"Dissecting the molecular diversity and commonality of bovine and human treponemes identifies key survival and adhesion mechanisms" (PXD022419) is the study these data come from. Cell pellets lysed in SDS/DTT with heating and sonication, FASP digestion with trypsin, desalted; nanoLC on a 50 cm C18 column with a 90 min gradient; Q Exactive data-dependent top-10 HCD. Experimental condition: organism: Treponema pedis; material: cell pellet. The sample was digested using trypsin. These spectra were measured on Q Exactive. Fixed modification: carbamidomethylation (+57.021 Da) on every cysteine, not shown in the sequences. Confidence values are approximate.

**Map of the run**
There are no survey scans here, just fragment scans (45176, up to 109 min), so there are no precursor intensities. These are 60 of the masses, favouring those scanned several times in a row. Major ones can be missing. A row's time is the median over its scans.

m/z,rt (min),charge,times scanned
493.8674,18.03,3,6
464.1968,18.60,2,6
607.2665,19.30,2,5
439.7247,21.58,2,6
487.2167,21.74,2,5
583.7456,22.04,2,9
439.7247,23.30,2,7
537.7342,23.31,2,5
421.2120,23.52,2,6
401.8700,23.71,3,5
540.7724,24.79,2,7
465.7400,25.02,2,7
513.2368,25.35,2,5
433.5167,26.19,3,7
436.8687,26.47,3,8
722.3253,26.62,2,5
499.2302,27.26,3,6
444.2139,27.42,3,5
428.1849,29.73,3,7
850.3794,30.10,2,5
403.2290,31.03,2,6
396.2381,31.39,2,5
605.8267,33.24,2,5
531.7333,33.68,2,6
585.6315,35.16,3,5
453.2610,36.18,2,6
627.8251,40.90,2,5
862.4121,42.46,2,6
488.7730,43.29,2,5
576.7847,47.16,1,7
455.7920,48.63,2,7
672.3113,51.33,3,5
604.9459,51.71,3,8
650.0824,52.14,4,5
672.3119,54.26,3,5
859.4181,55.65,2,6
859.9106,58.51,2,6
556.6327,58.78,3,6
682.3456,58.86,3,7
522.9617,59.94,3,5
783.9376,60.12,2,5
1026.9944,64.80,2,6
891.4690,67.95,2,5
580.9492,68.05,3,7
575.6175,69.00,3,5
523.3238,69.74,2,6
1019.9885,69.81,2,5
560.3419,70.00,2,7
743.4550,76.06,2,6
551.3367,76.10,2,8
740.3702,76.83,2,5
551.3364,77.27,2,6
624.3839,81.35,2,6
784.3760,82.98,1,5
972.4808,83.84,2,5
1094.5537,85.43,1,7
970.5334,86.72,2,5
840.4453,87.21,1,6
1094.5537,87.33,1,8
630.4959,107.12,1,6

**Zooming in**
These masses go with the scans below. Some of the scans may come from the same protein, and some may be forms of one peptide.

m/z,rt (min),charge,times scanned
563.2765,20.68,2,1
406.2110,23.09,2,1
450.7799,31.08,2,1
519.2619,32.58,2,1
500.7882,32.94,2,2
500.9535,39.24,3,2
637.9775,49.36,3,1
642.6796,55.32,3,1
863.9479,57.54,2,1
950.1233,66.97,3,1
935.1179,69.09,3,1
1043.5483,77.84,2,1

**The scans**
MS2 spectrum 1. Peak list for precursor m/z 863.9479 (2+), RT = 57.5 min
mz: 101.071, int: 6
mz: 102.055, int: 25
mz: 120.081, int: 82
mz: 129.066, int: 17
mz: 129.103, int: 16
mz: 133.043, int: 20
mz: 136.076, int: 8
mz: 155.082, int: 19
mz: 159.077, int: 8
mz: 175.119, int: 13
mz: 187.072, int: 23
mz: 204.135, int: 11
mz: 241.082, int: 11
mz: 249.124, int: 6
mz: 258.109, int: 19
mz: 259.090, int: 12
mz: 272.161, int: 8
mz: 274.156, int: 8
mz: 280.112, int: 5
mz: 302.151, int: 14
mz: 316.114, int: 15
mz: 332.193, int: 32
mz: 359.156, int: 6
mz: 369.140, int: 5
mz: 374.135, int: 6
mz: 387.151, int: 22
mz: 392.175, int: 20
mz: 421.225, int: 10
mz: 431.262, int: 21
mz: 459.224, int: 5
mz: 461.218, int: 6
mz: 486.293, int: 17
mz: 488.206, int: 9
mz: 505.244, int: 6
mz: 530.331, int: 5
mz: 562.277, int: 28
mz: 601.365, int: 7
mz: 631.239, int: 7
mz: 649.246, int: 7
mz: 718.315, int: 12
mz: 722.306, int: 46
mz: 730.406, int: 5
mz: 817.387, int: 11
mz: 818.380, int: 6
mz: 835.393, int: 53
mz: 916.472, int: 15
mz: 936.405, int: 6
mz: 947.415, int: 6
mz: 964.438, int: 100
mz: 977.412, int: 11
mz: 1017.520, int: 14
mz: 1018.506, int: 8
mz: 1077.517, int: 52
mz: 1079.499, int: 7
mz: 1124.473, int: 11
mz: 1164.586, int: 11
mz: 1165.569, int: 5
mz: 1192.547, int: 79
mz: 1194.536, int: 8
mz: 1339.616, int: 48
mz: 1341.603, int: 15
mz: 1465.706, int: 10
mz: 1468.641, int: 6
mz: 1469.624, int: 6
Best hit: TGIYYTDNSILPEIK (60%)
From: Multifunctional fusion protein (msrA, S6A8Z8, Treponema pedis), if the peptide is right
Fragment annotation: {"E immonium": 102.055, "y1-H2O": 129.103, "Y immonium": 136.076, "b2": 159.077, "b3": 272.161, "y4": 486.293}
Likely also present: AGEEFDIELCGLGCR (2+), giving b2 129.066, y1 175.119, b3 258.109, b4 387.151, y5 562.277, b6 649.246, y6 722.306, y7 835.393, y8 964.438, y9 1077.517, y10 1192.547, y11 1339.616

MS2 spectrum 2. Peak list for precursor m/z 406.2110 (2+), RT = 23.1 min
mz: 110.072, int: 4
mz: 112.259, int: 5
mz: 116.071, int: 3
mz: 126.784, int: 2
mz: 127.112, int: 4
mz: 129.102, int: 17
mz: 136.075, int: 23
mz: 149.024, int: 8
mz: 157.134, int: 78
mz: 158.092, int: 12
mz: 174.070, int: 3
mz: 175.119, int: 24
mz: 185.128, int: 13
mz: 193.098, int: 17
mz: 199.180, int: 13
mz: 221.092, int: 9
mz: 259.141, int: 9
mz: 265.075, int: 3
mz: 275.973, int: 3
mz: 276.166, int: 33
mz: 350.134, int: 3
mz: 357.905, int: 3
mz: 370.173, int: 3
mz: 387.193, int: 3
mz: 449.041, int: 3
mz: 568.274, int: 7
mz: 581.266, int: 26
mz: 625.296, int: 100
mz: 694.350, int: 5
Best hit: not identified

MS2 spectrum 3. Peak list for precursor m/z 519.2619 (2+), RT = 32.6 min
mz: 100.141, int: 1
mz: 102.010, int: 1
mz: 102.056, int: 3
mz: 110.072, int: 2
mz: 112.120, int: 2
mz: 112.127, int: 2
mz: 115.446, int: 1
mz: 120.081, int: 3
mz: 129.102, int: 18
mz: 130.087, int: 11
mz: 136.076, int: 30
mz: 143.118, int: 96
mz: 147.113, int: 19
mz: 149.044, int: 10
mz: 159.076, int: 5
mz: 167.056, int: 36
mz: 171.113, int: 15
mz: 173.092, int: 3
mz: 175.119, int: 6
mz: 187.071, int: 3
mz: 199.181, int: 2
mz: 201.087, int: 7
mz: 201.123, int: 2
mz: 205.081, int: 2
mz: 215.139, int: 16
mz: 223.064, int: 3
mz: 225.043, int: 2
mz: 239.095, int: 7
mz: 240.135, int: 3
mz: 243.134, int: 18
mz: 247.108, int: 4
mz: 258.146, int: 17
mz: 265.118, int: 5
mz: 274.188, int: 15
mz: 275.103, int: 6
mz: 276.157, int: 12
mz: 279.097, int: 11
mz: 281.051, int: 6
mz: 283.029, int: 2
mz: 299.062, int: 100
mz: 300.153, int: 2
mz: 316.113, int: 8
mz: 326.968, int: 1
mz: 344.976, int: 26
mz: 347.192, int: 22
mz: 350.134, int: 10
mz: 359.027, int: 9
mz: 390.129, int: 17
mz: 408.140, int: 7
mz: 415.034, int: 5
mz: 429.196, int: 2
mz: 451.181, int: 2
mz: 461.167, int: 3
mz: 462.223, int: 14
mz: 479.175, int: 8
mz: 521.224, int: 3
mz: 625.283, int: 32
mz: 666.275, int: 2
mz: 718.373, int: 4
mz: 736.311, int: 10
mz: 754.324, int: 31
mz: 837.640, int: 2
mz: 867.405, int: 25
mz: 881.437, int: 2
Best hit: GIIEYDAEK (99%)
From: Probable transcriptional regulatory protein TPE_1811 (TPE_1811, S5ZVG9, Treponema pedis)
Fragment annotation: {"E immonium": 102.056, "y1-H2O": 129.102, "y1-NH3": 130.087, "Y immonium": 136.076, "a2": 143.118, "y1": 147.113, "internal DA-CO": 159.076, "b2": 171.113, "internal AE-CO": 173.092, "internal DA": 187.071, "internal AE": 201.087, "internal IE-CO": 215.139, "internal IE": 243.134, "y2-H2O": 258.146, "y2": 276.157, "internal YD": 279.097, "internal DAE": 316.113, "y3": 347.192, "internal YDA": 350.134, "internal EYD-H2O": 390.129, "internal EYD": 408.140, "y4": 462.223, "internal EYDA": 479.175, "internal IEYD": 521.224, "y5": 625.283, "y6-H2O": 736.311, "y6": 754.324, "y7": 867.405}

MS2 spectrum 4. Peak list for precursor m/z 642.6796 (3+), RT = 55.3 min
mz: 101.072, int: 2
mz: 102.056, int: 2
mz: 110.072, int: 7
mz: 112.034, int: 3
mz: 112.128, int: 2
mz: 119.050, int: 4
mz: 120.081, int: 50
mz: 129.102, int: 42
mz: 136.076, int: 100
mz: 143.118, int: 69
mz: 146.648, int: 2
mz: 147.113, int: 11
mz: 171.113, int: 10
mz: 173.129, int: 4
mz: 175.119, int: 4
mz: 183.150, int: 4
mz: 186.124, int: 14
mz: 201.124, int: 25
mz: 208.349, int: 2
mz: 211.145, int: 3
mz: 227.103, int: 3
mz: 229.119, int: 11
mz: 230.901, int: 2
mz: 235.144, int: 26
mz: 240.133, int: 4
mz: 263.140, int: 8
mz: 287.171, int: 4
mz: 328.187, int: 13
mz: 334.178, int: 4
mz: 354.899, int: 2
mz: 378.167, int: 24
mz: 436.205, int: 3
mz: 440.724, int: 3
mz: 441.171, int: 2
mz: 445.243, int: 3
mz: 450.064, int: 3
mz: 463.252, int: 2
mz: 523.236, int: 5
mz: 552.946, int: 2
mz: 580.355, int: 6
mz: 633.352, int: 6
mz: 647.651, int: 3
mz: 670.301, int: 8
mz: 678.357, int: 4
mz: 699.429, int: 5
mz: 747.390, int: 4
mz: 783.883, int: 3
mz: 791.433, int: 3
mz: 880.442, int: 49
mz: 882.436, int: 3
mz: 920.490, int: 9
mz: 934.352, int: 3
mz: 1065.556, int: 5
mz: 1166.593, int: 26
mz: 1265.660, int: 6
Best hit: GIYVDIVTGKPLFSSSDK (99%)
From: Multifunctional fusion protein (msrA, S6A8Z8, Treponema pedis)
Fragment annotation: {"F immonium": 120.081, "y1-H2O": 129.102, "Y immonium": 136.076, "a2": 143.118, "y1": 147.113, "b2": 171.113, "internal VT-CO": 173.129, "internal PL-CO": 183.150, "internal GK": 186.124, "internal VT": 201.124, "internal PL": 211.145, "internal DI": 229.119, "internal YV-CO": 235.144, "internal YV": 263.140, "internal TGK": 287.171, "internal VDI": 328.187, "b3": 334.178, "internal YVD": 378.167, "y4": 436.205, "y8++": 440.724, "internal PLFS": 445.243, "y5": 523.236, "y12++": 633.352, "y6": 670.301, "y14++": 747.390, "y8": 880.442, "y10": 1065.556, "y11": 1166.593, "y12": 1265.660}

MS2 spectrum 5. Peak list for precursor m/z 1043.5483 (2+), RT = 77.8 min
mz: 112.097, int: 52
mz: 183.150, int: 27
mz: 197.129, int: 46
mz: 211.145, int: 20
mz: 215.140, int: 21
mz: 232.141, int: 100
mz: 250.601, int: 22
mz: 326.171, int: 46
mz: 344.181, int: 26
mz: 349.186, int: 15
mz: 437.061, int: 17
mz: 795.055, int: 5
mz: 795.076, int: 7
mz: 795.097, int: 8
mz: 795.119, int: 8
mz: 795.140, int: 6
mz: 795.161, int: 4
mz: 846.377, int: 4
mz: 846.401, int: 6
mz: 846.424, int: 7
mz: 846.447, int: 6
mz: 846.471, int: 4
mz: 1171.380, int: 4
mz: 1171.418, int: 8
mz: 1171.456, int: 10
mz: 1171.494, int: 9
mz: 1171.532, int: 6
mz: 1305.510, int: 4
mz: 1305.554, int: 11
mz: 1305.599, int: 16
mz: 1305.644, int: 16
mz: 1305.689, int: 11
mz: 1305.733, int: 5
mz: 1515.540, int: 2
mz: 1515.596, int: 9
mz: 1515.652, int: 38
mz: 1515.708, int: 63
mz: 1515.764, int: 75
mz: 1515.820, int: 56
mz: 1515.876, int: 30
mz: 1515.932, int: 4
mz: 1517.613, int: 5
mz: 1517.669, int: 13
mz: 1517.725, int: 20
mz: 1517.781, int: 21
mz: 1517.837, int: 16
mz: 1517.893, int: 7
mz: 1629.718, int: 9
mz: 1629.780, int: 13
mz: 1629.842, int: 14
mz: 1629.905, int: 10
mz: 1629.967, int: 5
Best hit: ITELNPITQMVSLLGEDGR (90%)
From: Tpl protein (TPE_0796, S5ZL43, Treponema pedis)
Fragment annotation: {"b2-H2O": 197.129, "b2": 215.140, "y2": 232.141, "b3-H2O": 326.171, "b3": 344.181, "y8": 846.424, "y12": 1305.644, "y14": 1515.764, "y15": 1629.842}

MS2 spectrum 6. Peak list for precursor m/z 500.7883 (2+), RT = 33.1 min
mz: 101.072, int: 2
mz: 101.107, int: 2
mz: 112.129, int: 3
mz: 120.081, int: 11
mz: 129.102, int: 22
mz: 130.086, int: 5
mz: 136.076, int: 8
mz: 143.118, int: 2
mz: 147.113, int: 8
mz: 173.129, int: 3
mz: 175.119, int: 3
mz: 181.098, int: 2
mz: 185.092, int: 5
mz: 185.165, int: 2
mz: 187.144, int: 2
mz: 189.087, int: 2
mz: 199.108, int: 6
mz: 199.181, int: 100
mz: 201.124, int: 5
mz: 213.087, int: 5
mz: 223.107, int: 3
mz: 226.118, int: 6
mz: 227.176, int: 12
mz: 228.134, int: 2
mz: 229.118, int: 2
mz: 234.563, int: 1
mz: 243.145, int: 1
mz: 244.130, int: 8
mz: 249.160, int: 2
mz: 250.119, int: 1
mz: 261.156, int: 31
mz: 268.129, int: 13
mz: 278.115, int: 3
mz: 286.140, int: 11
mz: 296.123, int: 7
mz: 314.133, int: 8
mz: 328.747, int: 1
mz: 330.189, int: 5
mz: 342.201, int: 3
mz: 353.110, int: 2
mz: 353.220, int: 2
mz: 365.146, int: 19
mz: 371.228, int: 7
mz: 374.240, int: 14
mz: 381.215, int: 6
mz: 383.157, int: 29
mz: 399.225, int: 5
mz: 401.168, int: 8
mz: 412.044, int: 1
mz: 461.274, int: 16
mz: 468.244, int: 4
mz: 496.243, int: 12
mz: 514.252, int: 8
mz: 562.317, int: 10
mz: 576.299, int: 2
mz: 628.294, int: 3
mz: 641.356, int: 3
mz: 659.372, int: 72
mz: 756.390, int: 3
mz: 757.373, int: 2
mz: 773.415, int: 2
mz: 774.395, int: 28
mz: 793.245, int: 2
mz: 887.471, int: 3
Best hit: IIDPTSINK (90%); else IIDPTSLNK (10%)
The I/L forms fit the peaks equally well.
From: Multifunctional fusion protein (msrA, S6A8Z8, Treponema pedis)
Fragment annotation (top candidate): {"K immonium": 101.107, "y1-H2O": 129.102, "y1-NH3": 130.086, "y1": 147.113, "internal SI-CO": 173.129, "internal PT-H2O": 181.098, "internal DP-CO": 185.092, "internal TS": 189.087, "internal PT": 199.108, "a2": 199.181, "internal SI": 201.124, "internal DP": 213.087, "b2": 227.176, "internal IN": 228.134, "internal ID": 229.118, "y2-H2O": 243.145, "y2-NH3": 244.130, "y2": 261.156, "internal PTS-H2O": 268.129, "internal PTS": 286.140, "internal DPT-H2O": 296.123, "internal DPT": 314.133, "y6++": 330.189, "b3": 342.201, "y3": 374.240, "internal PTSI": 399.225, "internal DPTS": 401.168, "y4": 461.274, "y5": 562.317, "y6-H2O": 641.356, "y6": 659.372, "y7-H2O": 756.390, "y7-NH3": 757.373, "y7": 774.395, "y8": 887.471}

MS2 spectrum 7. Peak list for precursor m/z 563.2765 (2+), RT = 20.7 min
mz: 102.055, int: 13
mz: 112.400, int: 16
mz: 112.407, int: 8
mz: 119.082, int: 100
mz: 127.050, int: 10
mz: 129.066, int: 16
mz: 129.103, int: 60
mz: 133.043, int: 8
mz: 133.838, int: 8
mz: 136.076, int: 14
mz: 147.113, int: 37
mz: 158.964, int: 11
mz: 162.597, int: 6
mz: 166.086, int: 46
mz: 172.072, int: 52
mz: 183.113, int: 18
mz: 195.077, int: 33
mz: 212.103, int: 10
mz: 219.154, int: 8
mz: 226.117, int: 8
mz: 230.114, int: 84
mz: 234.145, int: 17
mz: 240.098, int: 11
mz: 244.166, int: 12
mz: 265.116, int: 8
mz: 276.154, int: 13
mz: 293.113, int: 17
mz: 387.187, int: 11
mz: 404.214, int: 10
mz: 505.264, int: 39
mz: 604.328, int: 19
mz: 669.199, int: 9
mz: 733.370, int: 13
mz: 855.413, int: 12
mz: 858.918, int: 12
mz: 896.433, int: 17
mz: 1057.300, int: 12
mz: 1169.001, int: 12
Best hit: TQYEVTQEK (99%)
From: Multifunctional fusion protein (msrA, S6A8Z8, Treponema pedis)
Fragment annotation: {"E immonium": 102.055, "y1-H2O": 129.103, "Y immonium": 136.076, "y1": 147.113, "b2-H2O": 212.103, "b2": 230.114, "y2": 276.154, "y3-NH3": 387.187, "y3": 404.214, "y4": 505.264, "y5": 604.328, "y6": 733.370, "y7": 896.433}

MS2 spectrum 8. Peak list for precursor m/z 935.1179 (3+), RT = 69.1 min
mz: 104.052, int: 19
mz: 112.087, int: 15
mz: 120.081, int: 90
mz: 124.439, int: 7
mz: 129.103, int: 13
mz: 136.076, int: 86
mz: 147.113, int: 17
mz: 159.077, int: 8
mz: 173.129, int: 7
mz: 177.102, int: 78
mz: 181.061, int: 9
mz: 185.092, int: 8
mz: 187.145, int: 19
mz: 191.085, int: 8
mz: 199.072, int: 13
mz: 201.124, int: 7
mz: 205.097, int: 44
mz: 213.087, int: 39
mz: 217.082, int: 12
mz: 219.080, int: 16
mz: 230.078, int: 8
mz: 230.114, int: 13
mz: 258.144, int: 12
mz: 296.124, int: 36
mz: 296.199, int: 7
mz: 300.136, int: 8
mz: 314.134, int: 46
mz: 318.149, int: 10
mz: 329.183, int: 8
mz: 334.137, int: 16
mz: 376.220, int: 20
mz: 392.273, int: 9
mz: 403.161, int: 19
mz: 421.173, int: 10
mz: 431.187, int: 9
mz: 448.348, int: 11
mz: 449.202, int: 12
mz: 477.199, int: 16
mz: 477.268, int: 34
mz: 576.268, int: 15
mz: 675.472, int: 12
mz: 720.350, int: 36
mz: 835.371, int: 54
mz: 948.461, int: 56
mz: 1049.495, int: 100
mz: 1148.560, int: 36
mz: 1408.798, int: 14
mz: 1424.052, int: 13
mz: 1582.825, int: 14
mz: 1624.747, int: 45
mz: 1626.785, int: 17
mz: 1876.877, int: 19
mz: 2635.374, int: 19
Best hit: GFESISAAVSMVPDTYVTLDNETTQK (90%)
From: Probable transcriptional regulatory protein TPE_1811 (TPE_1811, S5ZVG9, Treponema pedis)
Fragment annotation: {"M immonium": 104.052, "F immonium": 120.081, "y1-H2O": 129.103, "Y immonium": 136.076, "y1": 147.113, "internal SA": 159.077, "internal SI-CO": 173.129, "a2": 177.102, "internal PD-CO": 185.092, "internal SM-CO": 191.085, "internal ES-H2O": 199.072, "internal SI": 201.124, "b2": 205.097, "internal PD": 213.087, "internal ES": 217.082, "internal SM": 219.080, "internal DN": 230.078, "internal TQ": 230.114, "y2-NH3": 258.144, "internal PDT-H2O": 296.124, "internal VSM-H2O": 300.136, "internal PDT": 314.134, "internal VSM": 318.149, "internal SAAV": 329.183, "b3": 334.137, "y3": 376.220, "b4-H2O": 403.161, "b4": 421.173, "internal PDTY": 477.199, "y4": 477.268, "internal PDTYV": 576.268, "y6": 720.350, "y7": 835.371, "y8": 948.461, "y9": 1049.495, "y10": 1148.560, "y14": 1624.747}

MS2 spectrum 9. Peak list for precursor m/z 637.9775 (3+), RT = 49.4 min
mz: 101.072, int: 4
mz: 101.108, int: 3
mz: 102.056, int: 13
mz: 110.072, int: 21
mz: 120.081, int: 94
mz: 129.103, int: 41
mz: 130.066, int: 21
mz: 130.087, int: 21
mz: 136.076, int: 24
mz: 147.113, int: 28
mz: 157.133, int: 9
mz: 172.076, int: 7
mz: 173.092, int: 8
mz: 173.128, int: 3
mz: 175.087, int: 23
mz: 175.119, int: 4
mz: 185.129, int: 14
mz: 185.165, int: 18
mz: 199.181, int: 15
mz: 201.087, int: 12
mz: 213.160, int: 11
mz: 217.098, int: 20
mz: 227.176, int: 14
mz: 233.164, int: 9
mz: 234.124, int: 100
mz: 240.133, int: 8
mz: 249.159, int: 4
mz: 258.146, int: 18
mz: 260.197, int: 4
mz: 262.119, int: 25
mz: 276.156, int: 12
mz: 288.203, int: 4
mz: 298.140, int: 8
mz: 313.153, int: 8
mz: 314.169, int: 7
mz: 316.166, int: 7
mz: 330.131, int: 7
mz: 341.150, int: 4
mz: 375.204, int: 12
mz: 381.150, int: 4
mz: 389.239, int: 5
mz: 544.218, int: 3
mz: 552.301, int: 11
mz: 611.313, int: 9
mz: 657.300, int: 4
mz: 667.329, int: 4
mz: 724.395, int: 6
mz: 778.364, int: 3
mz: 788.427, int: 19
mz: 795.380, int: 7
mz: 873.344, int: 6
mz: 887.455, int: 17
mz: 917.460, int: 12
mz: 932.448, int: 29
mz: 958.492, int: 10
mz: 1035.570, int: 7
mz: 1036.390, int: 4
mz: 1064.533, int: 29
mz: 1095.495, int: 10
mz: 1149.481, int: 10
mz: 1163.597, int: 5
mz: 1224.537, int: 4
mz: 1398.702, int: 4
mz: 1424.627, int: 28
Best hit: NFILAEEYHQDYLEK (99%)
From: Multifunctional fusion protein (msrA, S6A8Z8, Treponema pedis)
Fragment annotation: {"Q immonium": 101.072, "K immonium": 101.108, "E immonium": 102.056, "H immonium": 110.072, "F immonium": 120.081, "y1-H2O": 129.103, "y2-NH3++": 130.066, "y1-NH3": 130.087, "Y immonium": 136.076, "y1": 147.113, "internal LA-CO": 157.133, "internal AE-CO": 173.092, "internal LA": 185.129, "internal IL-CO": 199.181, "internal AE": 201.087, "internal IL": 227.176, "a2": 234.124, "y2-H2O": 258.146, "b2": 262.119, "y2": 276.156, "internal LAE": 314.169, "internal AEE": 330.131, "b3": 375.204, "internal HQD": 381.150, "y3": 389.239, "internal YHQD": 544.218, "y4": 552.301, "y5": 667.329, "y6-NH3": 778.364, "y6": 795.380, "y7": 932.448, "y8": 1095.495, "y9": 1224.537, "y11": 1424.627}

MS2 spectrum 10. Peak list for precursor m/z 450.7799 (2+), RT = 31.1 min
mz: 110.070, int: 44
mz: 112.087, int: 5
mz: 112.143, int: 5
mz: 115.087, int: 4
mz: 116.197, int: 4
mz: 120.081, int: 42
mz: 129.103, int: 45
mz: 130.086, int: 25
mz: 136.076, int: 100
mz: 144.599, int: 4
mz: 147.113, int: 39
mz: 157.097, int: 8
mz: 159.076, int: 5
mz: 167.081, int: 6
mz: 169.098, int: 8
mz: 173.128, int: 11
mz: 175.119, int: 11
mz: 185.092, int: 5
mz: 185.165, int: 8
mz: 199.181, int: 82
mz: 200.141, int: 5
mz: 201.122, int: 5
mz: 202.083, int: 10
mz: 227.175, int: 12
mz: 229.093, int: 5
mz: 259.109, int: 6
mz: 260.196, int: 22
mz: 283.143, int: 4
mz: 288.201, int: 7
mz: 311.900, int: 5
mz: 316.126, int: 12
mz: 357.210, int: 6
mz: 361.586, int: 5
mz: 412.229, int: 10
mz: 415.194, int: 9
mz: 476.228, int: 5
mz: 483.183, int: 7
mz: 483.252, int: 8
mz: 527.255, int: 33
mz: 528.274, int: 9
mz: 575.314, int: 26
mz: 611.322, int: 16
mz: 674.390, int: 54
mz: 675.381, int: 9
Best hit: not identified

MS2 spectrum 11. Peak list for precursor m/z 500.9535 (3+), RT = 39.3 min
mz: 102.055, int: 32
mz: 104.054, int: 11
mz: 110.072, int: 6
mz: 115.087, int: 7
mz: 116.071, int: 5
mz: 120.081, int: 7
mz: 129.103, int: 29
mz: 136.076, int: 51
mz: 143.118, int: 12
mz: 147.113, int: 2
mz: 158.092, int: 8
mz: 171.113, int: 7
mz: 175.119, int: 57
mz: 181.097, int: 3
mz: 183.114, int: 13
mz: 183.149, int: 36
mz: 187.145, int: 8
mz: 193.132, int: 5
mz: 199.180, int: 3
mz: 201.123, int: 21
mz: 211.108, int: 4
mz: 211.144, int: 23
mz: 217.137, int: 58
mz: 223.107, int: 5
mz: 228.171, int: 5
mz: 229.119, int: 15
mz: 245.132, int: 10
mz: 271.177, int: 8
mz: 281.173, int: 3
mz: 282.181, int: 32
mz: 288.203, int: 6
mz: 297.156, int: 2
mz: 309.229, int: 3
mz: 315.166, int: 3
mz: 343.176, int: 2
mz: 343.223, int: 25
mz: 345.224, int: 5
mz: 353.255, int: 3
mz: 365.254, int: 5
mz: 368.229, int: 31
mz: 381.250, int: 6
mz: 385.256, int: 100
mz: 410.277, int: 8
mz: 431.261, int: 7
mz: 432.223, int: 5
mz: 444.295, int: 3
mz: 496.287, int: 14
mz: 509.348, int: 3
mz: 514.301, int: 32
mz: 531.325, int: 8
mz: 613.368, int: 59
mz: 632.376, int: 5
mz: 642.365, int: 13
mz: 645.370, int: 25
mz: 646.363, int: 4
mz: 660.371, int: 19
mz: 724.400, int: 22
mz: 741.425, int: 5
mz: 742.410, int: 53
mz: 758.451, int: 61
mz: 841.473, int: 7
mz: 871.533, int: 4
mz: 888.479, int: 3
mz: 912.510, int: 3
Best hit: YSKPIAVEVEPLR (99%)
From: Multifunctional fusion protein (msrA, S6A8Z8, Treponema pedis)
Fragment annotation: {"E immonium": 102.055, "Y immonium": 136.076, "internal AV-CO": 143.118, "y1-NH3": 158.092, "internal AV": 171.113, "y1": 175.119, "b3-H2O++": 181.097, "internal PI-CO": 183.149, "y3++": 193.132, "internal VE-CO": 201.123, "internal VE-H2O": 211.108, "internal PI": 211.144, "a2": 223.107, "internal VE": 229.119, "y2-NH3": 271.177, "internal PIA": 282.181, "y2": 288.203, "y3-NH3": 368.229, "internal PIAV": 381.250, "y3": 385.256, "internal KPIA": 410.277, "y4-H2O": 496.287, "y4": 514.301, "y5": 613.368, "a6": 632.376, "b6-H2O": 642.365, "b6": 660.371, "y6-H2O": 724.400, "b7-H2O": 741.425, "y6": 742.410, "y7": 841.473, "b8": 888.479, "y8": 912.510}
Likely also present: MILNSVAVR (2+), giving b2 245.132, y3 345.224, y4 444.295, y5 531.325, y6 645.370, y7 758.451, y8 871.533

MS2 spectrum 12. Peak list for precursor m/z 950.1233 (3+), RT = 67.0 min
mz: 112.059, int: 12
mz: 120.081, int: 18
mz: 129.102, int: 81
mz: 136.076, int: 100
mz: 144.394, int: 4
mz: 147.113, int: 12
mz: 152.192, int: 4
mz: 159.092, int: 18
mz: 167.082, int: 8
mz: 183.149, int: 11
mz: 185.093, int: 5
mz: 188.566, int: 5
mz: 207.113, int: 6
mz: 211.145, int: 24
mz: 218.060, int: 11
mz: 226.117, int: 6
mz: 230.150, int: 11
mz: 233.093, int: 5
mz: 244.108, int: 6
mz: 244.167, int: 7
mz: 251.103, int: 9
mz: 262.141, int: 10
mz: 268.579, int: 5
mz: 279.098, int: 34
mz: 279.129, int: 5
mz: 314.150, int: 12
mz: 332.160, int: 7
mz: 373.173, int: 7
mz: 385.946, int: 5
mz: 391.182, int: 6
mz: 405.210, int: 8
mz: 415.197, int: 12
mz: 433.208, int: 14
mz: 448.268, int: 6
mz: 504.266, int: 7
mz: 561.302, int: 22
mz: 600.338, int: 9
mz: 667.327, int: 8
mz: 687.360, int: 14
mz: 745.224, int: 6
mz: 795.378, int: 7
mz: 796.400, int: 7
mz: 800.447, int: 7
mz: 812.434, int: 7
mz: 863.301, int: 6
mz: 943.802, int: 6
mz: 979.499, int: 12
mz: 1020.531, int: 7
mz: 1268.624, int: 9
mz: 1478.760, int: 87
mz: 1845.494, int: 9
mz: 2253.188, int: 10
Best hit: YDAGCGWPSFTKPITTSALQYLEDK (90%)
From: Multifunctional fusion protein (msrA, S6A8Z8, Treponema pedis)
Fragment annotation: {"F immonium": 120.081, "y1-H2O": 129.102, "Y immonium": 136.076, "y1": 147.113, "W immonium": 159.092, "internal PS-H2O": 167.082, "internal PI-CO": 183.149, "internal PS": 185.093, "internal PI": 211.145, "internal GC": 218.060, "internal TK": 230.150, "internal GW": 244.108, "a2": 251.103, "y2": 262.141, "b2": 279.098, "internal PSF-H2O": 314.150, "internal PSF": 332.160, "y3-H2O": 373.173, "y3": 391.182, "internal LQY": 405.210, "internal PSFT": 433.208, "y4": 504.266, "internal PSFTK": 561.302, "y5": 667.327, "y6": 795.378, "y8": 979.499, "y11": 1268.624, "y13": 1478.760}

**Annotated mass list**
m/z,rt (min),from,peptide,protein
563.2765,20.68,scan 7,TQYEVTQEK,msrA
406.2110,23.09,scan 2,unassigned,-
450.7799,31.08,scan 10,unassigned,-
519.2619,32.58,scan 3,GIIEYDAEK,Probable transcriptional regulatory protein TPE_1811 (S5ZVG9)
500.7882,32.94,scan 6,IIDPTSINK,msrA
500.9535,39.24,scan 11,YSKPIAVEVEPLR,msrA
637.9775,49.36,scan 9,NFILAEEYHQDYLEK,msrA
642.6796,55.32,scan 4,GIYVDIVTGKPLFSSSDK,msrA
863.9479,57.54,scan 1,TGIYYTDNSILPEIK (uncertain),"msrA, if the peptide is right"
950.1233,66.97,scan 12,YDAGCGWPSFTKPITTSALQYLEDK,msrA
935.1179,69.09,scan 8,GFESISAAVSMVPDTYVTLDNETTQK,Probable transcriptional regulatory protein TPE_1811 (S5ZVG9)
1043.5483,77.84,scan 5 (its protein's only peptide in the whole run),ITELNPITQMVSLLGEDGR,Tpl protein (S5ZL43) (rests on one peptide)

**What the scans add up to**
- Scans 3 and 8: 2 peptides of Probable transcriptional regulatory protein TPE_1811 (TPE_1811, S5ZVG9, Treponema pedis). These scans cover residues 138-146 and 191-216 of its 247 residues.
- Scans 4, 6, 7, 9, 11 and 12: 6 peptides of Multifunctional fusion protein (msrA, S6A8Z8, Treponema pedis). These scans cover residues 118-126, 161-188, 226-234 and 251-293 of its 355 residues. Scan 1 may belong here too.